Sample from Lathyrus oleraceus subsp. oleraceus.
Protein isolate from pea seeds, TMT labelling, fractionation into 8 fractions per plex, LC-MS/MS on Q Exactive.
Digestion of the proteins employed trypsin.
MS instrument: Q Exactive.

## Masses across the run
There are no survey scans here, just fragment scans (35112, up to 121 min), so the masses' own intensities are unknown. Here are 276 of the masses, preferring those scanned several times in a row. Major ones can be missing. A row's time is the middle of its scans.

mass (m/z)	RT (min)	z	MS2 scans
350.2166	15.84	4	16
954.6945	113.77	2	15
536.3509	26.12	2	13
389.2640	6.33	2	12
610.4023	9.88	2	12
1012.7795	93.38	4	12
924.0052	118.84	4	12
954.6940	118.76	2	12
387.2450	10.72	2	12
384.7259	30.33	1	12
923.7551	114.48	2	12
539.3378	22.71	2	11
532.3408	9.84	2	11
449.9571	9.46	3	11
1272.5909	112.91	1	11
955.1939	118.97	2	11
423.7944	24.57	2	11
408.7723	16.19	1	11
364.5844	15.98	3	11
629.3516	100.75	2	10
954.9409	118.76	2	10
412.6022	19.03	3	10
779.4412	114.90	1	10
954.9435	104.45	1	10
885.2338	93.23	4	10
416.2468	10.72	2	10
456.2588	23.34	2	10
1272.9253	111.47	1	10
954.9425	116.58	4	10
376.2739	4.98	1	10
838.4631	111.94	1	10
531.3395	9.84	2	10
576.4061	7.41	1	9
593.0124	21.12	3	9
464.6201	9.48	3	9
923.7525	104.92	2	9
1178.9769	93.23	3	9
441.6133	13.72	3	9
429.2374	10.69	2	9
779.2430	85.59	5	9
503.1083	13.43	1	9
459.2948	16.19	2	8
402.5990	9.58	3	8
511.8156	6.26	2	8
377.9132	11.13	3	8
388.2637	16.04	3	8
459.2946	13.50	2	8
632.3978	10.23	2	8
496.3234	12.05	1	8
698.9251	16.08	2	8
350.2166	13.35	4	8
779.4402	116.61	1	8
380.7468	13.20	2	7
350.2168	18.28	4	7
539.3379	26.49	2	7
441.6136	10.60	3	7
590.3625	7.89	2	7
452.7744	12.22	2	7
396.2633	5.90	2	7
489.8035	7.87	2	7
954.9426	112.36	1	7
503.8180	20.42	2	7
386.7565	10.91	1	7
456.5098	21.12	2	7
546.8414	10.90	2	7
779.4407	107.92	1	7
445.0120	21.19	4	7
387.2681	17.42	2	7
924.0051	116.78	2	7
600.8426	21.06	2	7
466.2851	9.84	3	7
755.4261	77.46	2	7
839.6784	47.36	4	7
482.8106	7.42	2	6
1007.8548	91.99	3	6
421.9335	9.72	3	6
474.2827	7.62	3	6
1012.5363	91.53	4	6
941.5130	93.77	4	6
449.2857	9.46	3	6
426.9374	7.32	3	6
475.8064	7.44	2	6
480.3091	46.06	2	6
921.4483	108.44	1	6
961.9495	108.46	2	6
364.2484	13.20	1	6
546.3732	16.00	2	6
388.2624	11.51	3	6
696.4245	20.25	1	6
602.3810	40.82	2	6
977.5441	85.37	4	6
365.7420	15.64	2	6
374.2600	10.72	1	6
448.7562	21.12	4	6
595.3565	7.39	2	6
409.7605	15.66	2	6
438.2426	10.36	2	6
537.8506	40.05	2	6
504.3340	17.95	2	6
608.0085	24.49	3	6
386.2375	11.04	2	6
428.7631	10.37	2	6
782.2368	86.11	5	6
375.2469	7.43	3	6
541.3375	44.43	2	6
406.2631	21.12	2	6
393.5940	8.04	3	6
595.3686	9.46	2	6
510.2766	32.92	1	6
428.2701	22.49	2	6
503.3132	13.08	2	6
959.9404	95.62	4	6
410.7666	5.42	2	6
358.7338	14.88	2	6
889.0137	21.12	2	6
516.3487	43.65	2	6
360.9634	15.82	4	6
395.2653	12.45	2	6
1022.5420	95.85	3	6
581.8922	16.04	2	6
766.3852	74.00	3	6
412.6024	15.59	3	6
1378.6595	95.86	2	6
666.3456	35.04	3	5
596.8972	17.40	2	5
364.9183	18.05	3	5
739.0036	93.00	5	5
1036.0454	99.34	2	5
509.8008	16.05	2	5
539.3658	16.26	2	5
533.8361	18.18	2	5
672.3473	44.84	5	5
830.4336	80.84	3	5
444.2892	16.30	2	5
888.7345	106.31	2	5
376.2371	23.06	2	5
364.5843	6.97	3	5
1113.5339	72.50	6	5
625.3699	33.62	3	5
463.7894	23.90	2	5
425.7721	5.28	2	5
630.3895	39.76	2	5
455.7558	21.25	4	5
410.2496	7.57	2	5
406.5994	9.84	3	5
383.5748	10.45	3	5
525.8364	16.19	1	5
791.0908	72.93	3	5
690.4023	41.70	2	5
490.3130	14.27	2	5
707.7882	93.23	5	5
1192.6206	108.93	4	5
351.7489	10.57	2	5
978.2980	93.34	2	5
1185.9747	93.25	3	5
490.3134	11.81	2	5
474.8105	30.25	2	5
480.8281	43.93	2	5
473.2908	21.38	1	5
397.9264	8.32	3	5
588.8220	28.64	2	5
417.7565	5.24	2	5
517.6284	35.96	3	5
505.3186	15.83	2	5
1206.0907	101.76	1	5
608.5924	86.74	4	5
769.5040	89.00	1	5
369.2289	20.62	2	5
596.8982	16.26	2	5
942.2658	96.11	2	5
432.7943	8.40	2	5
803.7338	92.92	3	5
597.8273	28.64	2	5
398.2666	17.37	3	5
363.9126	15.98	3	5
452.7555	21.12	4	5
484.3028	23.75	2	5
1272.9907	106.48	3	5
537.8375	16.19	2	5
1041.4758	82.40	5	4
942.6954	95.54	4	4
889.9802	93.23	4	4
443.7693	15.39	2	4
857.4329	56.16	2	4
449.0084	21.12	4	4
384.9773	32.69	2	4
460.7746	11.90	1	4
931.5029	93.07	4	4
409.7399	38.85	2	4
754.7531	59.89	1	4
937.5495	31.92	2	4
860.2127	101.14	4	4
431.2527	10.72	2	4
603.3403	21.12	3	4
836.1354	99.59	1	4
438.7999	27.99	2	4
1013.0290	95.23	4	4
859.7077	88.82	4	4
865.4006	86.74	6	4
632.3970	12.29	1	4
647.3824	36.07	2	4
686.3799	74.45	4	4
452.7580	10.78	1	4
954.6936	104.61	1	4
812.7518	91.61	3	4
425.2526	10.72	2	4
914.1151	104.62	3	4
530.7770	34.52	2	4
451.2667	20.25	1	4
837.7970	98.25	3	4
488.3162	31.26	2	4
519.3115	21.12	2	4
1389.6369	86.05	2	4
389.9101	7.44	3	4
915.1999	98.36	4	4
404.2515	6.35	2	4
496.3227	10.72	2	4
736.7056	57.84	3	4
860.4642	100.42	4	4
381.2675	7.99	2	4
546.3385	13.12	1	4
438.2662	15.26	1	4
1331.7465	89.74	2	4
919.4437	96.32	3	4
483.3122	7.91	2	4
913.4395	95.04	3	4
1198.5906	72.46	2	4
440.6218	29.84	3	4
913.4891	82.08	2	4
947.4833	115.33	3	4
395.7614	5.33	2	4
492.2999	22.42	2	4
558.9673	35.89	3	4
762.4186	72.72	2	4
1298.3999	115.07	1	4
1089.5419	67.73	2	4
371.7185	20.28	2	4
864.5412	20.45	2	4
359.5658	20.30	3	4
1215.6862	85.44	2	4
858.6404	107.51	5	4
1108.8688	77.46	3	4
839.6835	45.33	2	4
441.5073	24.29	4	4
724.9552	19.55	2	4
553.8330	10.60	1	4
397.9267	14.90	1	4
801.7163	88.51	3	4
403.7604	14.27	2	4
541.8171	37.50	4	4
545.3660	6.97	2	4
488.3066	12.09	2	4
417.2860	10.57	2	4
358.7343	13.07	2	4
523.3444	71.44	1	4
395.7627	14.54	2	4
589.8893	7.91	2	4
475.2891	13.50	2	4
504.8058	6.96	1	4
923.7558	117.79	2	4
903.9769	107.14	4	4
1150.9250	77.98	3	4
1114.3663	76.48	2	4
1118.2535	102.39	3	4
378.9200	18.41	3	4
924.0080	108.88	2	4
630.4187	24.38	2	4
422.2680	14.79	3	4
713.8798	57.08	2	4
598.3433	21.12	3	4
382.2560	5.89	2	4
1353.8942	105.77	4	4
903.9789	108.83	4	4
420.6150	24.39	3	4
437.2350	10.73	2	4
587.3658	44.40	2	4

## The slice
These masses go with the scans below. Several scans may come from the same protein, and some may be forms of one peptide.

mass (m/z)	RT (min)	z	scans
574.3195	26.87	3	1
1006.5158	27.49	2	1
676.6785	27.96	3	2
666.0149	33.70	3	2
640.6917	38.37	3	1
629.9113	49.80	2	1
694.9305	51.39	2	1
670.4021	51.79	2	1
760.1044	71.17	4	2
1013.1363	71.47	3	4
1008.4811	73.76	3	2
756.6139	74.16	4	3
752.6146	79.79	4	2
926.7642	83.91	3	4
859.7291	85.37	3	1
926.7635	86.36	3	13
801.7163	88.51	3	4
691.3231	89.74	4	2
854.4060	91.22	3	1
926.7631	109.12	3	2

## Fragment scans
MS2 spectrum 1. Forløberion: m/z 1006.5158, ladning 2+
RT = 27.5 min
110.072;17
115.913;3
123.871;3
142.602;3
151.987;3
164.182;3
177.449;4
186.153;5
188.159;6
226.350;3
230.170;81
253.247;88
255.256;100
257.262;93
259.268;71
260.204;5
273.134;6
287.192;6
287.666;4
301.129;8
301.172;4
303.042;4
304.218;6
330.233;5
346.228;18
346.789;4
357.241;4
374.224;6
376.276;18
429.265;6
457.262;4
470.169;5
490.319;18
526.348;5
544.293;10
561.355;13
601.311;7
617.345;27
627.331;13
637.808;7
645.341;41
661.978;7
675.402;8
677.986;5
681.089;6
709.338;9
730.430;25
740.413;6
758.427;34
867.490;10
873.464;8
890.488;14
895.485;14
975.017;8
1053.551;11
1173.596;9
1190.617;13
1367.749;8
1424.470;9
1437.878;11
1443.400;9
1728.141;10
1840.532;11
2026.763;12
Interpretation: (tmt)-GSM(ox)STIHYNTNANK(tmt)
Certainty: very strong, 99%
From: p54 protein (p54, O49927)
What each peak is: 230.170: cleaved tag, 645.341: b5-CH4SO, 758.427: b6-CH4SO, 376.276: y1, 346.228: a2, 490.319: y2, 110.072: immonium H, 895.485: b7-CH4SO, 890.488: y6, 561.355: y3, 1190.617: y8, 1053.551: y7, 544.293: b4-CH4SO, 709.338: b5, 873.464: y6-NH3, 675.402: y4, 287.192: b1, 374.224: b2, 457.262: b3-CH4SO

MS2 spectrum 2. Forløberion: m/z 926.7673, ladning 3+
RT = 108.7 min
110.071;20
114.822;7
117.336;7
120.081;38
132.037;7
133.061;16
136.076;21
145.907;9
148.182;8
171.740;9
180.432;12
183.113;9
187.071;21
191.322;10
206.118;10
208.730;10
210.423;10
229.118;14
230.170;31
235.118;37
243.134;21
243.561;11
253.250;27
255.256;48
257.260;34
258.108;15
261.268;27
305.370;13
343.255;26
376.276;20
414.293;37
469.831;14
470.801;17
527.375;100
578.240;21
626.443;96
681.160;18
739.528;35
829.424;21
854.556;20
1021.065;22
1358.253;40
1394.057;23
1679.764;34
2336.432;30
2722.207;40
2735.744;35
Interpretation: [+229.1629]-IALVIDGEGELEM[+15.9949]AC[+45.9877]PHMPSSSSN
Certainty: weak, 50%
Runners-up: [+229.1629]-IALVIDGEGELEMAC[+45.9877]PHM[+15.9949]PSSSSN [very weak, 25%]; [+229.1629]-IALVIDGEGELEMAC[+45.9877]PH[+15.9949]MPSSSSN [very weak, 5%]; [+229.1629]-IALVIDGEGELEMAC[+45.9877]P[+15.9949]HMPSSSSN [very weak, 5%]
Same sequence; the site is what is uncertain.
From: p54 protein (p54, O49927)
What each peak is (first sequence): 527.375: b3, 626.443: b4, 414.293: b2, 739.528: b5, 230.170: cleaved tag, 343.255: b1, 578.240: y6, 110.071: immonium H, 854.556: b6, 133.061: y1

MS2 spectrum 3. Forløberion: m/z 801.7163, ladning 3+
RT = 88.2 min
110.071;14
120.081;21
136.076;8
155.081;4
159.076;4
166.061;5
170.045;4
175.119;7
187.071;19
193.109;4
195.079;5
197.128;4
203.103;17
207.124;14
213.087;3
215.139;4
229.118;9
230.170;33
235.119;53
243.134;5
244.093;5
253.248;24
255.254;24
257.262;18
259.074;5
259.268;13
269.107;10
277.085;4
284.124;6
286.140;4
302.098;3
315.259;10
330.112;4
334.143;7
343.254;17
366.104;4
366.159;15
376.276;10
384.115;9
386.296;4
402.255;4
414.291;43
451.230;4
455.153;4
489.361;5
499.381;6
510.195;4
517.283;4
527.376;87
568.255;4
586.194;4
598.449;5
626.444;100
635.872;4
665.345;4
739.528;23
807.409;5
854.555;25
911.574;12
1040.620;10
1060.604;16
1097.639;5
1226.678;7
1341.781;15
Interpretation: [+229.1629]-IALVIDGEGELEM[+15.9949]AC[+45.9877]PHMPS
Certainty: strong, 90%
From: p54 protein (p54, O49927)
What each peak is: 626.444: b4, 527.376: b3, 235.119: internal PH, 414.291: b2, 230.170: cleaved tag, 854.555: b6, 739.528: b5, 187.071: internal GE, 343.254: b1, 203.103: y2, 366.159: internal PHM, 110.071: immonium H, 207.124: internal PH-CO, 911.574: b7, 315.259: a1, 269.107: internal HM, 1040.620: b8, 384.115: internal C[+45.9877]PH, 229.118: internal ID, 1226.678: b10, 334.143: y3, 499.381: a3, 244.093: internal GEG, 243.134: internal EL, 598.449: a4, 1097.639: b9, 259.074: internal EM[+15.9949]-H2O, 215.139: internal EL-CO, 386.296: a2, 277.085: internal EM[+15.9949], 286.140: internal IDG, 455.153: internal AC[+45.9877]PH, 568.255: y5, 159.076: internal GE-CO, 302.098: internal DGE

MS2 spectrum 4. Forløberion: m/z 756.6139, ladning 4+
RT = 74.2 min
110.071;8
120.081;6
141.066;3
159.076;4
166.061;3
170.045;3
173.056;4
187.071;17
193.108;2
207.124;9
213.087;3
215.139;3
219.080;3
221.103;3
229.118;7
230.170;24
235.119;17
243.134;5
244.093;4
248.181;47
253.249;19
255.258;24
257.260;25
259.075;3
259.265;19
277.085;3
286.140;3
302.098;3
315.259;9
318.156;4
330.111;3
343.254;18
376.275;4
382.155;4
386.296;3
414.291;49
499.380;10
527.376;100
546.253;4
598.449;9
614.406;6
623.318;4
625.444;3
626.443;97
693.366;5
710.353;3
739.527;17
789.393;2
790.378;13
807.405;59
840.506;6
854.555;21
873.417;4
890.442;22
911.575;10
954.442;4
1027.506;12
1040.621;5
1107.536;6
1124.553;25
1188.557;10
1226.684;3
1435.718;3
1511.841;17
Interpretation: [+229.1629]-IALVIDGEGELEMAC[+45.9877]PHM[+15.9949]PSSSSNSR via the M+2 peak
Certainty: moderate, 65%
Runners-up: [+229.1629]-IALVIDGEGELEM[+15.9949]AC[+45.9877]PHMPSSSSNSR via the M+2 peak [very weak, 10%]; another sequence or form [very weak, 25%]
Same sequence; the site is what is uncertain.
From: p54 protein (p54, O49927), if the peptide is right
What each peak is (first sequence): 527.376: b3, 626.443: b4, 414.291: b2, 230.170: cleaved tag, 854.555: b6, 343.254: b1, 739.527: b5, 187.071: internal GE, 235.119: internal PH, 1027.506: b17(2+), 911.575: b7, 499.380: a3, 315.259: a1, 598.449: a4, 207.124: internal PH-CO, 110.071: immonium H, 229.118: internal ID, 1040.621: b8, 243.134: internal EL, 382.155: internal PHM[+15.9949], 159.076: internal GE-CO, 244.093: internal GEG, 173.056: internal DG, 1226.684: b10, 302.098: internal DGE, 386.296: a2, 215.139: internal EL-CO, 286.140: internal IDG

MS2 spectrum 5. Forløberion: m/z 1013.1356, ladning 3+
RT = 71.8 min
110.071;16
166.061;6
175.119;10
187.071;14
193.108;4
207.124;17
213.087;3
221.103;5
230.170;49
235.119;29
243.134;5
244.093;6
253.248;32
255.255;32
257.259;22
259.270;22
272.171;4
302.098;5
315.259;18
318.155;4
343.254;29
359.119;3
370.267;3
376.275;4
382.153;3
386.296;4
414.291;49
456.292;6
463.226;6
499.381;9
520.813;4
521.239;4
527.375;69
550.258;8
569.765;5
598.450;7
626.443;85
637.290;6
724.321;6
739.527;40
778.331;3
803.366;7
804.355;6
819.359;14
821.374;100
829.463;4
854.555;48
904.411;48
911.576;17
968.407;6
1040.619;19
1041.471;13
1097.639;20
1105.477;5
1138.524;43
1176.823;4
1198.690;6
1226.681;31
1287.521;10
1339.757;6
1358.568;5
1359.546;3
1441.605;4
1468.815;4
Relative to scan 3, the neutral mass is about 634.26 Da heavier. The peaks in common include that scan's b3, b4, b5, b6, b7, b8, b9 and b10. Moved by the same mass: that scan's y3 to 968.407 (y9 here).
Interpretation: [+229.1629]-IALVIDGEGELEM[+15.9949]AC[+45.9877]PHM[+15.9949]PSSSSNSR
Certainty: strong, 90%
From: p54 protein (p54, O49927)
What each peak is: 821.374: y8, 626.443: b4, 527.375: b3, 230.170: cleaved tag, 414.291: b2, 904.411: y9-CH4SO, 854.555: b6, 1138.524: y11-CH4SO, 739.527: b5, 1226.681: b10, 343.254: b1, 235.119: internal PH, 1097.639: b9, 1040.619: b8, 315.259: a1, 911.576: b7, 207.124: internal PH-CO, 110.071: immonium H, 187.071: internal GE, 1041.471: y10-CH4SO, 1287.521: y12-CH4SO, 175.119: y1, 499.381: a3, 550.258: y5, 598.450: a4, 803.366: y8-H2O, 724.321: y7, 637.290: y6, 244.093: internal GEG, 804.355: y8-NH3, 968.407: y9, 463.226: y4, 1198.690: a10, 1339.757: b11, 243.134: internal EL, 302.098: internal DGE, 1105.477: y10, 1468.815: b12, 386.296: a2, 359.119: internal DGEG, 382.153: internal PHM[+15.9949]

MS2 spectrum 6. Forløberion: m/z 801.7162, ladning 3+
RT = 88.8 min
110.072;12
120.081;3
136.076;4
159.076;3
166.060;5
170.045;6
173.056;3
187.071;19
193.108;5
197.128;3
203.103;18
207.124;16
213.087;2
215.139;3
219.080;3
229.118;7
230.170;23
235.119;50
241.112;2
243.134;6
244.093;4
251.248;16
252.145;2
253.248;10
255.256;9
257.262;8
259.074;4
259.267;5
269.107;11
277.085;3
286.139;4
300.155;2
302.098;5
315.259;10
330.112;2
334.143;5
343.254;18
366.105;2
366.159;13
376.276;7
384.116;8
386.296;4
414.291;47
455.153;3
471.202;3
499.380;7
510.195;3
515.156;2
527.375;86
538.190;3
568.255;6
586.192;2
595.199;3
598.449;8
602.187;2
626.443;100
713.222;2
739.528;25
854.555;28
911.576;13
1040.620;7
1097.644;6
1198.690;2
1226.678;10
The same precursor as scan 3. The peaks in common include that scan's b6, b7, b8, b9, b10, y2, y3 and y5.
Interpretation: [+229.1629]-IALVIDGEGELEM[+15.9949]AC[+45.9877]PHMPS
Certainty: strong, 90%
From: p54 protein (p54, O49927)
What each peak is: 626.443: b4, 527.375: b3, 235.119: internal PH, 414.291: b2, 854.555: b6, 739.528: b5, 230.170: cleaved tag, 187.071: internal GE, 343.254: b1, 203.103: y2, 207.124: internal PH-CO, 911.576: b7, 366.159: internal PHM, 110.072: immonium H, 269.107: internal HM, 315.259: a1, 1226.678: b10, 384.116: internal C[+45.9877]PH, 598.449: a4, 1040.620: b8, 229.118: internal ID, 499.380: a3, 1097.644: b9, 243.134: internal EL, 568.255: y5, 302.098: internal DGE, 334.143: y3, 259.074: internal EM[+15.9949]-H2O, 244.093: internal GEG, 286.139: internal IDG, 386.296: a2, 159.076: internal GE-CO, 277.085: internal EM[+15.9949], 215.139: internal EL-CO, 219.080: internal M[+15.9949]A, 471.202: y4, 173.056: internal DG, 455.153: internal AC[+45.9877]PH, 1198.690: a10, 241.112: internal HM-CO, 515.156: internal C[+45.9877]PHM, 300.155: internal GEL

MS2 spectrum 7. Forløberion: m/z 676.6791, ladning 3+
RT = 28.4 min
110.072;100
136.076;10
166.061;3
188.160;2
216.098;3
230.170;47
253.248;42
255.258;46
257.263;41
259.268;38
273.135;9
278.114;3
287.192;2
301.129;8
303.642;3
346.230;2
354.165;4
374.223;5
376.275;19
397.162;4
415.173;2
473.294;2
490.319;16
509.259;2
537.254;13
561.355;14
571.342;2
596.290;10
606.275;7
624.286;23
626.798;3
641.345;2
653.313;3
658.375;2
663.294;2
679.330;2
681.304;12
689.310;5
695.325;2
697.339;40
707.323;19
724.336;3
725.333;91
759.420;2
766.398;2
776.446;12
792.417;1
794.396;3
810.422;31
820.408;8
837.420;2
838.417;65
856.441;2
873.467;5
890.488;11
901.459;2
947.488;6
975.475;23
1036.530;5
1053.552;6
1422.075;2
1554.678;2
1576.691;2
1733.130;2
Relative to scan 1, this peptide measures about 16.00 Da heavier. Shared peaks include that scan's b1, b2, y1, y2, y3, y6 and y7. Shifted by that mass: scan 1's b5 to 725.333.
Interpretation: (tmt)-GSM(diox)STIHYNTNANK(tmt)
Certainty: strong, 90%
From: p54 protein (p54, O49927)
What each peak is: 110.072: immonium H, 725.333: b5, 838.417: b6, 230.170: cleaved tag, 697.339: a5, 810.422: a6, 624.286: b4, 975.475: b7, 707.323: b5-H2O, 376.275: y1, 490.319: y2, 561.355: y3, 537.254: b3, 776.446: y5, 890.488: y6, 596.290: a4, 136.076: immonium Y, 273.135: internal HY-CO, 301.129: internal HY, 820.408: b6-H2O, 606.275: b4-H2O, 1053.552: y7, 374.223: b2, 873.467: y6-NH3, 1036.530: y7-NH3, 216.098: internal NT, 626.798: b9(2+), 278.114: internal YN, 415.173: internal HYN, 658.375: y4-NH3, 287.192: b1, 473.294: y2-NH3, 346.230: a2, 759.420: y5-NH3, 509.259: a3

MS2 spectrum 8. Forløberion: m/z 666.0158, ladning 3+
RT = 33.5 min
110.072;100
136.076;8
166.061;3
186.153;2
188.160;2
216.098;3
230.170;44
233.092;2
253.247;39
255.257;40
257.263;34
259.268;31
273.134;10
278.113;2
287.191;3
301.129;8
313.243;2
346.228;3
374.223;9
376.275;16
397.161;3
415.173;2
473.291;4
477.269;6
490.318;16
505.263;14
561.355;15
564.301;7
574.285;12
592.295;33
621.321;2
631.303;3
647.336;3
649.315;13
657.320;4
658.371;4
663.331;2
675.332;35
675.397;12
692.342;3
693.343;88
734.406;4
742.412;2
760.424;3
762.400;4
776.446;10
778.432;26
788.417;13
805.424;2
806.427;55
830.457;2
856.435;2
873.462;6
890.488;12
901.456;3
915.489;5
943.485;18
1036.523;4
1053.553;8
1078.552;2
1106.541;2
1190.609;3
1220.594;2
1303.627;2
Relative to scan 1, this peptide measures about 15.99 Da lighter. The peaks in common include that scan's b2, y1, y2, y3, y4, y6, y7 and y8. Moved by the same mass: scan 1's b5 to 693.343.
Interpretation: (tmt)-GSMSTIHYNTNANK(tmt)
Certainty: very strong, 99%
From: p54 protein (p54, O49927)
What each peak is: 110.072: immonium H, 693.343: b5, 806.427: b6, 230.170: cleaved tag, 675.332: b5-H2O, 592.295: b4, 778.432: a6, 943.485: b7, 490.318: y2, 376.275: y1, 561.355: y3, 505.263: b3, 788.417: b6-H2O, 890.488: y6, 675.397: y4, 574.285: b4-H2O, 776.446: y5, 273.134: internal HY-CO, 374.223: b2, 136.076: immonium Y, 1053.553: y7, 301.129: internal HY, 564.301: a4, 873.462: y6-NH3, 477.269: a3, 915.489: a7, 1036.523: y7-NH3, 658.371: y4-NH3, 473.291: y2-NH3, 287.191: b1, 216.098: internal NT, 346.228: a2, 1190.609: y8, 278.113: internal YN, 1220.594: b9, 1106.541: b8, 1078.552: a8, 1303.627: b10-H2O, 415.173: internal HYN

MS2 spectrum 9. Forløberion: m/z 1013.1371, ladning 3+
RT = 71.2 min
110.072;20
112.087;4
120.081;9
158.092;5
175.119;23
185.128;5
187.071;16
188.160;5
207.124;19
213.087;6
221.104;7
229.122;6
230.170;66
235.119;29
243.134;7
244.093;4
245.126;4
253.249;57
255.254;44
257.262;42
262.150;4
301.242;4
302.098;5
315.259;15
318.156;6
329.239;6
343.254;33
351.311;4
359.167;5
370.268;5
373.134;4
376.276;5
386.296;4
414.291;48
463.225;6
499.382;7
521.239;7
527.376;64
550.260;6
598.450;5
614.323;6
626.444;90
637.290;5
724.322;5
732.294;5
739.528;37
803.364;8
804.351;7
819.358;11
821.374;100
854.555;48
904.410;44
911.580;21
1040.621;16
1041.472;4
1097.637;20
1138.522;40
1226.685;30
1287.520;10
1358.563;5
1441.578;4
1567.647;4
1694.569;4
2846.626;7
The same precursor as scan 5. The peaks in common include scan 5's b9, b10, y1, y4, y5, y6, y7 and y8.
Interpretation: [+229.1629]-IALVIDGEGELEM[+15.9949]AC[+45.9877]PHM[+15.9949]PSSSSNSR
Certainty: strong, 90%
From: p54 protein (p54, O49927)
What each peak is: 821.374: y8, 626.444: b4, 230.170: cleaved tag, 527.376: b3, 854.555: b6, 414.291: b2, 904.410: y9-CH4SO, 1138.522: y11-CH4SO, 739.528: b5, 343.254: b1, 1226.685: b10, 235.119: internal PH, 175.119: y1, 911.580: b7, 110.072: immonium H, 1097.637: b9, 207.124: internal PH-CO, 1040.621: b8, 187.071: internal GE, 315.259: a1, 1287.520: y12-CH4SO, 803.364: y8-H2O, 499.382: a3, 243.134: internal EL, 804.351: y8-NH3, 550.260: y5, 463.225: y4, 637.290: y6, 158.092: y1-NH3, 598.450: a4, 724.322: y7, 302.098: internal DGE, 1358.563: y13-CH4SO, 185.128: internal AL, 359.167: y3-NH3, 373.134: internal GEGE, 386.296: a2, 244.093: internal GEG, 1041.472: y10-CH4SO, 112.087: immonium R-NH3, 262.150: y2, 245.126: y2-NH3

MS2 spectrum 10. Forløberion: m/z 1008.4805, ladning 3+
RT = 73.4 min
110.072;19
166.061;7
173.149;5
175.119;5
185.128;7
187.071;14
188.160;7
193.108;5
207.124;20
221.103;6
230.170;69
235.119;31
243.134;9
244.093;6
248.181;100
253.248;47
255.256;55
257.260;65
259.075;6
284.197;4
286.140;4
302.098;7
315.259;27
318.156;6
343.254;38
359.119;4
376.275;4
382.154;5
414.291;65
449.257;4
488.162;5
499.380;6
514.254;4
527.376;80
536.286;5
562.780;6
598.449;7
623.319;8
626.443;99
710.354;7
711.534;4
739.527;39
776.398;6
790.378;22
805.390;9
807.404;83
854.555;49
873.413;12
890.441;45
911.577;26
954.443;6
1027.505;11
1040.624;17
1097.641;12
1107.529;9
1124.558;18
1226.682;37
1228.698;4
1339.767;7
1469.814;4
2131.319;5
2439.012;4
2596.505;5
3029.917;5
Interpretation: [+229.1629]-IALVIDGEGELEMAC[+45.9877]PHM[+15.9949]PSSSSNSR via the M+2 peak
Certainty: weak, 60%
Runners-up: [+229.1629]-IALVIDGEGELEM[+15.9949]AC[+45.9877]PHMPSSSSNSR via the M+2 peak [very weak, 15%]; [+229.1629]-IALVIDGEGELEMAC[+45.9877]PHMP[+15.9949]SSSSNSR via the M+2 peak [very weak, 5%]; another sequence or form [very weak, 20%]
Same sequence; the site is what is uncertain.
From: p54 protein (p54, O49927)
What each peak is (first sequence): 626.443: b4, 527.376: b3, 230.170: cleaved tag, 414.291: b2, 854.555: b6, 739.527: b5, 343.254: b1, 1226.682: b10, 235.119: internal PH, 315.259: a1, 911.577: b7, 207.124: internal PH-CO, 110.072: immonium H, 1040.624: b8, 187.071: internal GE, 1097.641: b9, 1027.505: b17(2+), 243.134: internal EL, 185.128: internal AL, 302.098: internal DGE, 598.449: a4, 1339.767: b11, 244.093: internal GEG, 499.380: a3, 175.119: y1, 382.154: internal PHM[+15.9949], 711.534: a5, 284.197: internal ALV, 286.140: internal IDG, 359.119: internal DGEG

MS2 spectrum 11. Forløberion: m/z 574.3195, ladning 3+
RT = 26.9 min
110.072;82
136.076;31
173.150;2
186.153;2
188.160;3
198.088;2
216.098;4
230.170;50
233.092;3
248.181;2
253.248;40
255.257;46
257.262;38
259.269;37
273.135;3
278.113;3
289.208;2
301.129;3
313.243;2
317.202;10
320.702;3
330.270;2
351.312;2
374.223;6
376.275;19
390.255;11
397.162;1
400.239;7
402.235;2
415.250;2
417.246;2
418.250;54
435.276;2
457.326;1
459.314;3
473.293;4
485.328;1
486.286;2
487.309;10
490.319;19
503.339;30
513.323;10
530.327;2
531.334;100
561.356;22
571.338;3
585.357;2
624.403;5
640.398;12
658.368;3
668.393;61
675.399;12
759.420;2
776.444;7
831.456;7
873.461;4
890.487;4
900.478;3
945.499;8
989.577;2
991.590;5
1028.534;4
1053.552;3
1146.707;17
Relative to scan 8, this peptide measures about 275.09 Da lighter. Recurring here: scan 8's y1, y2, y3, y4, y5, y6 and y7. Shifted by that mass: scan 8's b4 to 317.202 (b1 here), b5 to 418.250 (b2 here), b6 to 531.334 (b3 here), b7 to 668.393 (b4 here), b8 to 831.456 (b5 here).
Interpretation: (tmt)-STIHYNTNANK(tmt)
Certainty: very strong, 99%
From: p54 protein (p54, O49927)
What each peak is: 531.334: b3, 110.072: immonium H, 668.393: b4, 418.250: b2, 230.170: cleaved tag, 136.076: immonium Y, 503.339: a3, 561.356: y3, 490.319: y2, 376.275: y1, 675.399: y4, 640.398: a4, 390.255: a2, 317.202: b1, 513.323: b3-H2O, 945.499: b6, 776.444: y5, 400.239: b2-H2O, 831.456: b5, 216.098: internal NT, 473.293: y2-NH3, 873.461: y6-NH3, 890.487: y6, 1028.534: b7-H2O, 278.113: internal YN, 301.129: internal HY, 658.368: y4-NH3, 273.135: internal HY-CO, 1053.552: y7, 198.088: internal NT-H2O, 759.420: y5-NH3, 289.208: a1

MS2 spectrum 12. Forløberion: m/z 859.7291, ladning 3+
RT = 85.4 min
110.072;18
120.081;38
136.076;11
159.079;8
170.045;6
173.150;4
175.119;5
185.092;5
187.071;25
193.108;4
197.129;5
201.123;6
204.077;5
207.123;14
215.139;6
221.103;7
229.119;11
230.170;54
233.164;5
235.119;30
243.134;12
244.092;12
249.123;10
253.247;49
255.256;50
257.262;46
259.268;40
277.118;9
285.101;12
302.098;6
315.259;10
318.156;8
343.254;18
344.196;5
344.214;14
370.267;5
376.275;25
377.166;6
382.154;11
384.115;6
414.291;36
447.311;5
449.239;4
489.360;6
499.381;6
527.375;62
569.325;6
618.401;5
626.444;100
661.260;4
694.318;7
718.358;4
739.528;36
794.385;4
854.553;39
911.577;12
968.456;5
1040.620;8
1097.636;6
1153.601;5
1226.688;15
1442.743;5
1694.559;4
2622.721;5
Compared with scan 3, this peptide measures about 174.04 Da heavier. Recurring here: that scan's b3, b4, b5, b6, b7, b8, b9 and b10.
Interpretation: [+229.1629]-IALVIDGEGELEMAC[+45.9877]PHM[+15.9949]PSSS
Certainty: weak, 55%
Runners-up: [+229.1629]-IALVIDGEGELEMAC[+45.9877]PH[+15.9949]MPSSS [very weak, 15%]; [+229.1629]-IALVIDGEGELEM[+15.9949]AC[+45.9877]PHMPSSS [very weak, 10%]; another sequence or form [very weak, 20%]
Same sequence; the site is what is uncertain.
From: p54 protein (p54, O49927)
What each peak is (first sequence): 626.444: b4, 527.375: b3, 230.170: cleaved tag, 854.553: b6, 739.528: b5, 414.291: b2, 343.254: b1, 110.072: immonium H, 1226.688: b10, 911.577: b7, 244.092: internal GEG, 382.154: internal PHM[+15.9949], 315.259: a1, 1040.620: b8, 694.318: y7-CH4SO, 384.115: internal C[+45.9877]PH, 499.381: a3, 1097.636: b9, 302.098: internal DGE, 377.166: y4, 661.260: y6

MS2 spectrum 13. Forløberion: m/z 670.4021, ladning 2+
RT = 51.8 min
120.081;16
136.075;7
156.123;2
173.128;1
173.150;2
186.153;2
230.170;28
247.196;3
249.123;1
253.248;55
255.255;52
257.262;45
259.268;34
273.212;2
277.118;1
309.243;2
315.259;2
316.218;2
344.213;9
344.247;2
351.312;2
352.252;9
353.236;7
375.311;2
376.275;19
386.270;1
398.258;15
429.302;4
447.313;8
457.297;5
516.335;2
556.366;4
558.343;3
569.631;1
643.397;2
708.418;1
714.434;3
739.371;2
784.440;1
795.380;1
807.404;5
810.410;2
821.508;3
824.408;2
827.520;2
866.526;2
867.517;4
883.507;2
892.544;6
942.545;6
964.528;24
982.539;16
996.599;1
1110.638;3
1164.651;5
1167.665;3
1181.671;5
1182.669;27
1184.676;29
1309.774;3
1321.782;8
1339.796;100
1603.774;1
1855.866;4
Interpretation: (tmt)-NIVSALDK(tmt) with a sodium ion in place of a proton (+21.982 Da) (unlocalised)
Certainty: weak, 40%
Runners-up: another sequence or form [weak, 60%]
From: p54 protein (p54, O49927), if the peptide is right
What each peak is: 1339.796: prec, 230.170: cleaved tag, 964.528: b7, 376.275: y1, 344.213: b1, 457.297: b2, 429.302: a2, 556.366: b3, 714.434: b5, 643.397: b4, 827.520: b6, 316.218: a1, 883.507: y6, 996.599: y7, 784.440: y5

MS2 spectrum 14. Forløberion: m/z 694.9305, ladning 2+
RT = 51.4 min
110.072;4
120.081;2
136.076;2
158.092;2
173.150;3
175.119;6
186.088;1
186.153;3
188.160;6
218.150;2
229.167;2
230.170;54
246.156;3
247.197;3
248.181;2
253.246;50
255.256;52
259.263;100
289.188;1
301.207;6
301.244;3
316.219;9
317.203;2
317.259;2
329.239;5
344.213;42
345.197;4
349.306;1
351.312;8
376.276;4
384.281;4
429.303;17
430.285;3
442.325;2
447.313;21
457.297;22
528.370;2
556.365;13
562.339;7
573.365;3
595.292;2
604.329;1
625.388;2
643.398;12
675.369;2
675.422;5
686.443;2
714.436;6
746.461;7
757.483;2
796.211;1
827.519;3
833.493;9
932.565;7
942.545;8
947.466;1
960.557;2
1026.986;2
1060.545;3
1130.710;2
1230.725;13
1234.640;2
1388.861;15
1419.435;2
Interpretation: (tmt)-NIVSALDK(tmt)A
Certainty: very strong, 99%
From: p54 protein (p54, O49927)
What each peak is: 230.170: cleaved tag, 344.213: b1, 457.297: b2, 447.313: y2, 429.303: a2, 556.365: b3, 643.398: b4, 833.493: y6, 316.219: a1, 942.545: b7, 562.339: y3, 932.565: y7, 746.461: y5, 714.436: b5, 675.422: y4, 827.519: b6, 430.285: y2-NH3, 686.443: a5, 528.370: a3, 625.388: b4-H2O

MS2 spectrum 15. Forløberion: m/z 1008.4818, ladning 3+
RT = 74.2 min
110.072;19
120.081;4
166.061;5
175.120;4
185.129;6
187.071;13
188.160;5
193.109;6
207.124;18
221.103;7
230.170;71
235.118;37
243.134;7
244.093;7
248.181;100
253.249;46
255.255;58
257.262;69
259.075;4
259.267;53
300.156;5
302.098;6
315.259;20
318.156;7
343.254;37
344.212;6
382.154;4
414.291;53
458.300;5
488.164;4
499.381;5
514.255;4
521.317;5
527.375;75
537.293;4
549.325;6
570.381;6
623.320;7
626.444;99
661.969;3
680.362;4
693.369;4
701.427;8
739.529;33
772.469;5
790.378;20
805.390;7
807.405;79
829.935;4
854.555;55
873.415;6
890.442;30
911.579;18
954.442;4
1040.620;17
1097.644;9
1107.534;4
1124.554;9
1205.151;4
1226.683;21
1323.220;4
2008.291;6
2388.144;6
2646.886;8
Interpretation: [+229.1629]-IALVIDGEGELEMAC[+45.9877]PHM[+15.9949]PSSSSNSR via the M+2 peak
Certainty: weak, 40%
Runners-up: [+229.1629]-IALVIDGEGELEM[+15.9949]AC[+45.9877]PHMPSSSSNSR via the M+2 peak [very weak, 35%]; another sequence or form [very weak, 25%]
Same sequence; the site is what is uncertain.
From: p54 protein (p54, O49927), if the peptide is right
What each peak is (first sequence): 626.444: b4, 527.375: b3, 230.170: cleaved tag, 854.555: b6, 414.291: b2, 343.254: b1, 739.529: b5, 1226.683: b10, 315.259: a1, 110.072: immonium H, 911.579: b7, 1040.620: b8, 1097.644: b9, 244.093: internal GEG, 302.098: internal DGE, 499.381: a3, 300.156: internal GEL, 382.154: internal PHM[+15.9949], 175.120: y1

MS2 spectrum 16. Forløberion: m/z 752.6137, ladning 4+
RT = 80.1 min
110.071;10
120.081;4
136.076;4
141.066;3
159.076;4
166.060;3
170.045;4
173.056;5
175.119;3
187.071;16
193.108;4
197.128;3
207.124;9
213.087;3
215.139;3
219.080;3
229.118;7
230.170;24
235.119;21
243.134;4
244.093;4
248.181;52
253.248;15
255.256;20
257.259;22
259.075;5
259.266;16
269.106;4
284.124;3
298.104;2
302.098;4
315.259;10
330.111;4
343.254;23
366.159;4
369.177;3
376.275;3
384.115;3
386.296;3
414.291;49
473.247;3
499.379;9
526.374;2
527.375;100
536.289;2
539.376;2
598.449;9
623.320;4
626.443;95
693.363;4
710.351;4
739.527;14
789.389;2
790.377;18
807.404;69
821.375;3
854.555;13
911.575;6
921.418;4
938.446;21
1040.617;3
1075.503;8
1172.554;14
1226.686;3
Interpretation: [+229.1629]-IALVIDGEGELEMAC[+45.9877]PHMPSSSSNSR via the M+2 peak
Certainty: strong, 90%
From: p54 protein (p54, O49927)
What each peak is: 527.375: b3, 626.443: b4, 414.291: b2, 230.170: cleaved tag, 343.254: b1, 235.119: internal PH, 187.071: internal GE, 739.527: b5, 854.555: b6, 110.071: immonium H, 315.259: a1, 207.124: internal PH-CO, 598.449: a4, 499.379: a3, 229.118: internal ID, 911.575: b7, 173.056: internal DG, 269.106: internal HM, 243.134: internal EL, 366.159: internal PHM, 302.098: internal DGE, 159.076: internal GE-CO, 244.093: internal GEG, 384.115: internal C[+45.9877]PH, 386.296: a2, 821.375: y8, 1226.686: b10, 1040.617: b8, 175.119: y1, 215.139: internal EL-CO

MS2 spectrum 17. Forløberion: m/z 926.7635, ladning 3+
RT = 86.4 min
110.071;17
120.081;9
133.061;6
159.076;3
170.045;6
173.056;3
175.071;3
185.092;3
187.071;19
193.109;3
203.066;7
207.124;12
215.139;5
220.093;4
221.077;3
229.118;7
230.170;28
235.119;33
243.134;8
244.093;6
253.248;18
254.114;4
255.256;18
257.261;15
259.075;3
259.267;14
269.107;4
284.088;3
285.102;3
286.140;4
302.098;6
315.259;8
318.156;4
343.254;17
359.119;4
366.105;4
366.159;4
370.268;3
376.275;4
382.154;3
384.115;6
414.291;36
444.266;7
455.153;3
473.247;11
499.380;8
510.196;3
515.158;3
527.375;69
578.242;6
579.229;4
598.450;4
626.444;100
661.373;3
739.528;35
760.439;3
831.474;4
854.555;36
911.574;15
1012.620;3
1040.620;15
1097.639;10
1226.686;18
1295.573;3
Against scan 5, this peptide measures about 259.12 Da lighter. Shared peaks include that scan's b3, b4, b5, b6, b7, b8, b9 and b10.
Interpretation: [+229.1629]-IALVIDGEGELEM[+15.9949]AC[+45.9877]PHMPSSSSN
Certainty: moderate, 65%
Runners-up: [+229.1629]-IALVIDGEGELEMAC[+45.9877]PHM[+15.9949]PSSSSN [very weak, 20%]; another sequence or form [very weak, 15%]
Same sequence; the site is what is uncertain.
From: p54 protein (p54, O49927), if the peptide is right
What each peak is (first sequence): 626.444: b4, 527.375: b3, 414.291: b2, 854.555: b6, 739.528: b5, 235.119: internal PH, 230.170: cleaved tag, 187.071: internal GE, 1226.686: b10, 343.254: b1, 110.071: immonium H, 1040.620: b8, 911.574: b7, 207.124: internal PH-CO, 1097.639: b9, 243.134: internal EL, 499.380: a3, 315.259: a1, 203.066: y2-NH3, 229.118: internal ID, 244.093: internal GEG, 384.115: internal C[+45.9877]PH, 133.061: y1, 578.242: y6, 302.098: internal DGE, 215.139: internal EL-CO, 598.450: a4, 286.140: internal IDG, 220.093: y2, 366.159: internal PHM, 359.119: internal DGEG, 269.107: internal HM, 185.092: internal PS, 175.071: internal SS, 455.153: internal AC[+45.9877]PH, 173.056: internal DG, 515.158: internal C[+45.9877]PHM, 1012.620: a8, 159.076: internal GE-CO, 284.088: internal DGE-H2O

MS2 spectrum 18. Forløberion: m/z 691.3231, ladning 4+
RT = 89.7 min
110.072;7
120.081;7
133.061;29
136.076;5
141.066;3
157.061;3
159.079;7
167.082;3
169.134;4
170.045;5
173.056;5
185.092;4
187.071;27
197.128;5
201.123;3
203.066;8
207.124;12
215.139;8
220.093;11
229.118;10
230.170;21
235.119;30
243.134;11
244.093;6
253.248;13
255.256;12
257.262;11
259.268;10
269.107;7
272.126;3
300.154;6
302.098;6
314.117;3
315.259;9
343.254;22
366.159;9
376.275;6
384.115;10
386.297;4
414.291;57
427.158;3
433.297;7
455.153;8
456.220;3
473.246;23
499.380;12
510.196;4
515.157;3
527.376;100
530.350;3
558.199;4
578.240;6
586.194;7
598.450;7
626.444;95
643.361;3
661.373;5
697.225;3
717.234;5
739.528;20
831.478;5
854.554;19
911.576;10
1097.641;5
Compared with scan 5, this peptide measures about 275.12 Da lighter. The peaks in common include that scan's b1, b2, b3, b4, b5, b6, b7 and b9.
Interpretation: [+229.1629]-IALVIDGEGELEMAC[+45.9877]PHMPSSSSN
Certainty: strong, 90%
From: p54 protein (p54, O49927)
What each peak is: 527.376: b3, 626.444: b4, 414.291: b2, 235.119: internal PH, 133.061: y1, 187.071: internal GE, 343.254: b1, 230.170: cleaved tag, 739.528: b5, 854.554: b6, 499.380: a3, 207.124: internal PH-CO, 243.134: internal EL, 220.093: y2, 229.118: internal ID, 384.115: internal C[+45.9877]PH, 911.576: b7, 315.259: a1, 366.159: internal PHM, 203.066: y2-NH3, 215.139: internal EL-CO, 455.153: internal AC[+45.9877]PH, 110.072: immonium H, 269.107: internal HM, 598.450: a4, 302.098: internal DGE, 300.154: internal GEL, 578.240: y6, 244.093: internal GEG, 1097.641: b9, 173.056: internal DG, 386.297: a2, 185.092: internal PS, 201.123: internal ID-CO, 167.082: internal PS-H2O, 515.157: internal C[+45.9877]PHM, 272.126: internal PSS

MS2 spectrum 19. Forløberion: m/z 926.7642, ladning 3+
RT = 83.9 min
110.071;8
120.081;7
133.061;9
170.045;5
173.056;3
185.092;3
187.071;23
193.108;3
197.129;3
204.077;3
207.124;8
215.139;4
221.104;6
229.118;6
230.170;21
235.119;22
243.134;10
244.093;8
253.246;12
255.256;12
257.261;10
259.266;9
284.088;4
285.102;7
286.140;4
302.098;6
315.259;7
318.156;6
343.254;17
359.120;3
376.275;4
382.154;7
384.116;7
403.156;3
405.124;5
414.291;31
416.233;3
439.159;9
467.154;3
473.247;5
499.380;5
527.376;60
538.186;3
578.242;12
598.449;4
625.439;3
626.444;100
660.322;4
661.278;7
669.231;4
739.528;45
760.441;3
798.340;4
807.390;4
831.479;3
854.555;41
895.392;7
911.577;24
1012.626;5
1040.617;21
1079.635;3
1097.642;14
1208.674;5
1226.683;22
Compared with scan 18, this peptide measures about 16.01 Da heavier. The peaks in common include that scan's b3, b4, b5, b6, b7, b9, y1 and y6.
Interpretation: [+229.1629]-IALVIDGEGELEM[+15.9949]AC[+45.9877]PHMPSSSSN
Certainty: weak, 60%
Runners-up: [+229.1629]-IALVIDGEGELEMAC[+45.9877]PHM[+15.9949]PSSSSN [very weak, 20%]; another sequence or form [very weak, 20%]
Same sequence; the site is what is uncertain.
From: p54 protein (p54, O49927), if the peptide is right
What each peak is (first sequence): 626.444: b4, 527.376: b3, 739.528: b5, 854.555: b6, 414.291: b2, 911.577: b7, 187.071: internal GE, 235.119: internal PH, 1226.683: b10, 1040.617: b8, 230.170: cleaved tag, 343.254: b1, 1097.642: b9, 578.242: y6, 243.134: internal EL, 133.061: y1, 207.124: internal PH-CO, 244.093: internal GEG, 110.071: immonium H, 315.259: a1, 384.116: internal C[+45.9877]PH, 302.098: internal DGE, 229.118: internal ID, 499.380: a3, 1012.626: a8, 1208.674: b10-H2O, 598.449: a4, 215.139: internal EL-CO, 286.140: internal IDG, 284.088: internal DGE-H2O, 173.056: internal DG, 185.092: internal PS, 1079.635: b9-H2O, 538.186: y10-NH3(2+), 359.120: internal DGEG

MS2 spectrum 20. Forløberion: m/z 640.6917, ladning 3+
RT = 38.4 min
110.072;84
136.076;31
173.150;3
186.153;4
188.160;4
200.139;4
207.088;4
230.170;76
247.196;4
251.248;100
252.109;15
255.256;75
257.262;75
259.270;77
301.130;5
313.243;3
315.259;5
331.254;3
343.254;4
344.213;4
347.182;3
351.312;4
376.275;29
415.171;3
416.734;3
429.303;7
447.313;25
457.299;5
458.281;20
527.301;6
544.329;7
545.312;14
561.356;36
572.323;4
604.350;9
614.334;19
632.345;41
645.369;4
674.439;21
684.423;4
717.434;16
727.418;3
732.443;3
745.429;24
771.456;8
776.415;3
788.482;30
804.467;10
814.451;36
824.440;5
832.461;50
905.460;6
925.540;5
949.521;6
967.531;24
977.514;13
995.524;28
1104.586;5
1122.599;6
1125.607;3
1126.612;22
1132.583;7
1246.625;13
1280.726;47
Interpretation: (tmt)-K(succ)SSISYHNINAK(tmt)
Certainty: strong, 90%
From: p54 protein (p54, O49927)
What each peak is: 110.072: immonium H, 230.170: cleaved tag, 832.461: b5, 632.345: b3, 561.356: y3, 814.451: b5-H2O, 136.076: immonium Y, 788.482: y5, 376.275: y1, 995.524: b6, 447.313: y2, 967.531: a6, 745.429: b4, 674.439: y4, 458.281: b1, 614.334: b3-H2O, 717.434: a4, 252.109: internal HN, 545.312: b2, 977.514: b6-H2O, 1246.625: b8, 804.467: a5, 604.350: a3, 771.456: y5-NH3, 544.329: y3-NH3, 429.303: y2-H2O, 1132.583: b7, 527.301: b2-H2O, 925.540: y6, 1104.586: a7, 301.130: internal YH, 727.418: b4-H2O, 416.734: b5(2+), 415.171: internal YHN

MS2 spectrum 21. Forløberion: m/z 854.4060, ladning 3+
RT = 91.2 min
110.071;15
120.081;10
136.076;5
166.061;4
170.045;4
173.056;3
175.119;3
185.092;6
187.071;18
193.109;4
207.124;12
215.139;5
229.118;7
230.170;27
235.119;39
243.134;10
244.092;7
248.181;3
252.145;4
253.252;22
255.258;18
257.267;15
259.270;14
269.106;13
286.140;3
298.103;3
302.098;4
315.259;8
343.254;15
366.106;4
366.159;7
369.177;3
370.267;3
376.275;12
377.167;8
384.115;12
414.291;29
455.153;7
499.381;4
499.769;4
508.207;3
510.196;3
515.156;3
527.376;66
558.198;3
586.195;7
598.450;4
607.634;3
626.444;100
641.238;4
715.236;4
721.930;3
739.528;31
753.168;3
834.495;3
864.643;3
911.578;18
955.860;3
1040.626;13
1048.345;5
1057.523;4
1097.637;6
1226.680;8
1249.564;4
Relative to scan 18, this peptide measures about 201.07 Da lighter. The peaks in common include scan 18's b1, b2, b3, b4, b5, b7 and b9. Shifted by that mass: that scan's y6 to 377.167 (y4 here).
Interpretation: [+229.1629]-IALVIDGEGELEMAC[+45.9877]PHMPSSS
Certainty: strong, 90%
From: p54 protein (p54, O49927)
What each peak is: 626.444: b4, 527.376: b3, 235.119: internal PH, 739.528: b5, 414.291: b2, 230.170: cleaved tag, 187.071: internal GE, 911.578: b7, 110.071: immonium H, 343.254: b1, 1040.626: b8, 269.106: internal HM, 207.124: internal PH-CO, 384.115: internal C[+45.9877]PH, 243.134: internal EL, 1226.680: b10, 315.259: a1, 377.167: y4, 366.159: internal PHM, 229.118: internal ID, 244.092: internal GEG, 455.153: internal AC[+45.9877]PH, 185.092: internal PS, 1097.637: b9, 215.139: internal EL-CO, 598.450: a4, 499.381: a3, 302.098: internal DGE, 515.156: internal C[+45.9877]PHM, 286.140: internal IDG, 508.207: y5, 173.056: internal DG

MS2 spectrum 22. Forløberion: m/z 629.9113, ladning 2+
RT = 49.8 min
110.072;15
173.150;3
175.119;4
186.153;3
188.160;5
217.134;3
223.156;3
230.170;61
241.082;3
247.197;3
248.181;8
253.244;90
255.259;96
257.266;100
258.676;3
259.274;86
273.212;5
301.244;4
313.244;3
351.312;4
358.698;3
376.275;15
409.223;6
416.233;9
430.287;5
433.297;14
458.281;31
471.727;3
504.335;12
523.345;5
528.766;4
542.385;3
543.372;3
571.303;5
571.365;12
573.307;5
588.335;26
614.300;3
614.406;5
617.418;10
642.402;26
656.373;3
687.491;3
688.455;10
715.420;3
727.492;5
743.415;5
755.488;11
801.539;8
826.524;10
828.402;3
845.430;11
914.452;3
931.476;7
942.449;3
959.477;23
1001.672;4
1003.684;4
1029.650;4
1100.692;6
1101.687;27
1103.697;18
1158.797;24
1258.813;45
Interpretation: (tmt)-K(succ)LALAGK(tmt)
Certainty: strong, 90%
From: p54 protein (p54, O49927)
What each peak is: 230.170: cleaved tag, 1258.813: prec, 458.281: b1, 642.402: b3, 376.275: y1, 433.297: y2, 504.335: y3, 571.365: b2, 755.488: b4, 688.455: y5, 617.418: y4, 826.524: b5, 801.539: y6, 430.287: a1, 614.406: a3, 727.492: a4, 543.372: a2

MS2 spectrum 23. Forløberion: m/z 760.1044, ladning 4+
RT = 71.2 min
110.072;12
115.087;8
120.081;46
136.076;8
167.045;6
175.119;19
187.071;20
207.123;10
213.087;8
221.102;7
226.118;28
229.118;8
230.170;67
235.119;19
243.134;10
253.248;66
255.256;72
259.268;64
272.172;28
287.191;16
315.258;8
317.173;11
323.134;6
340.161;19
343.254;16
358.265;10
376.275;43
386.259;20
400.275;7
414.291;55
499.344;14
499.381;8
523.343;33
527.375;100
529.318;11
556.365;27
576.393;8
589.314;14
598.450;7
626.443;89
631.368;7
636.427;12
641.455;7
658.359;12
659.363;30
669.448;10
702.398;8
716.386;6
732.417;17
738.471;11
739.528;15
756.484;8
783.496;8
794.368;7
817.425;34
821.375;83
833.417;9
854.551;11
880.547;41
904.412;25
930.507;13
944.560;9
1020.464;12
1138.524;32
The same neutral mass as scan 9, at another charge and at about the same time. The peaks in common include that scan's b1, b2, b3, b4, b5, b6, y1 and y8.
Interpretation: [+229.1629]-IALVIDGEGELEM[+15.9949]AC[+45.9877]PHM[+15.9949]PSSSSNSR
Certainty: strong, 90%
From: p54 protein (p54, O49927)
What each peak is: 527.375: b3, 626.443: b4, 821.375: y8, 230.170: cleaved tag, 414.291: b2, 1138.524: y11-CH4SO, 904.412: y9-CH4SO, 175.119: y1, 343.254: b1, 739.528: b5, 110.072: immonium H, 854.551: b6, 499.381: a3, 315.258: a1, 598.450: a4

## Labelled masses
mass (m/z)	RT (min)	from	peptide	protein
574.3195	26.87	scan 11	(tmt)-STIHYNTNANK(tmt)	p54
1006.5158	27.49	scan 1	(tmt)-GSM(ox)STIHYNTNANK(tmt)	p54
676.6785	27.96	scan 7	(tmt)-GSM(diox)STIHYNTNANK(tmt)	p54
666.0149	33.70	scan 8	(tmt)-GSMSTIHYNTNANK(tmt)	p54
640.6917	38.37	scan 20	(tmt)-K(succ)SSISYHNINAK(tmt)	p54
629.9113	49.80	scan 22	(tmt)-K(succ)LALAGK(tmt)	p54
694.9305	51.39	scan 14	(tmt)-NIVSALDK(tmt)A	p54
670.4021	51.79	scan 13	(tmt)-NIVSALDK(tmt) + a sodium ion in place of a proton (+21.982 Da) (site open) (only a guess)	p54, if the peptide is right
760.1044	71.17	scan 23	[+229.1629]-IALVIDGEGELEM[+15.9949]AC[+45.9877]PHM[+15.9949]PSSSSNSR	p54
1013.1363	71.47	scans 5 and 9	[+229.1629]-IALVIDGEGELEM[+15.9949]AC[+45.9877]PHM[+15.9949]PSSSSNSR	p54
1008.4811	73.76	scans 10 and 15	[+229.1629]-IALVIDGEGELEMAC[+45.9877]PHM[+15.9949]PSSSSNSR via the M+2 peak (site uncertain)	p54
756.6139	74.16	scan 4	[+229.1629]-IALVIDGEGELEMAC[+45.9877]PHM[+15.9949]PSSSSNSR via the M+2 peak (uncertain)	p54, if the peptide is right
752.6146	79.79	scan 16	[+229.1629]-IALVIDGEGELEMAC[+45.9877]PHMPSSSSNSR via the M+2 peak	p54
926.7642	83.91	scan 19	[+229.1629]-IALVIDGEGELEM[+15.9949]AC[+45.9877]PHMPSSSSN (uncertain)	p54, if the peptide is right
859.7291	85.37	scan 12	[+229.1629]-IALVIDGEGELEMAC[+45.9877]PHM[+15.9949]PSSS (site uncertain)	p54
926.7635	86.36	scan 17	[+229.1629]-IALVIDGEGELEM[+15.9949]AC[+45.9877]PHMPSSSSN (uncertain)	p54, if the peptide is right
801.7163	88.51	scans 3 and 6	[+229.1629]-IALVIDGEGELEM[+15.9949]AC[+45.9877]PHMPS	p54
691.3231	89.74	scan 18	[+229.1629]-IALVIDGEGELEMAC[+45.9877]PHMPSSSSN	p54
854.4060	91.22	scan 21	[+229.1629]-IALVIDGEGELEMAC[+45.9877]PHMPSSS	p54
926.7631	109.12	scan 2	[+229.1629]-IALVIDGEGELEM[+15.9949]AC[+45.9877]PHMPSSSSN (site uncertain)	p54

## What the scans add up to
- Scans 1, 2, 3, 5, 6, 7, 8, 9, 10, 11, 12, 14, 16, 18, 20, 21, 22 and 23: 9 peptides of p54 protein (p54, O49927). These scans cover residues 334-373, 376-387, 426-432 and 434-442 of its 483 residues. Scans 4, 13, 15, 17 and 19 may belong here too.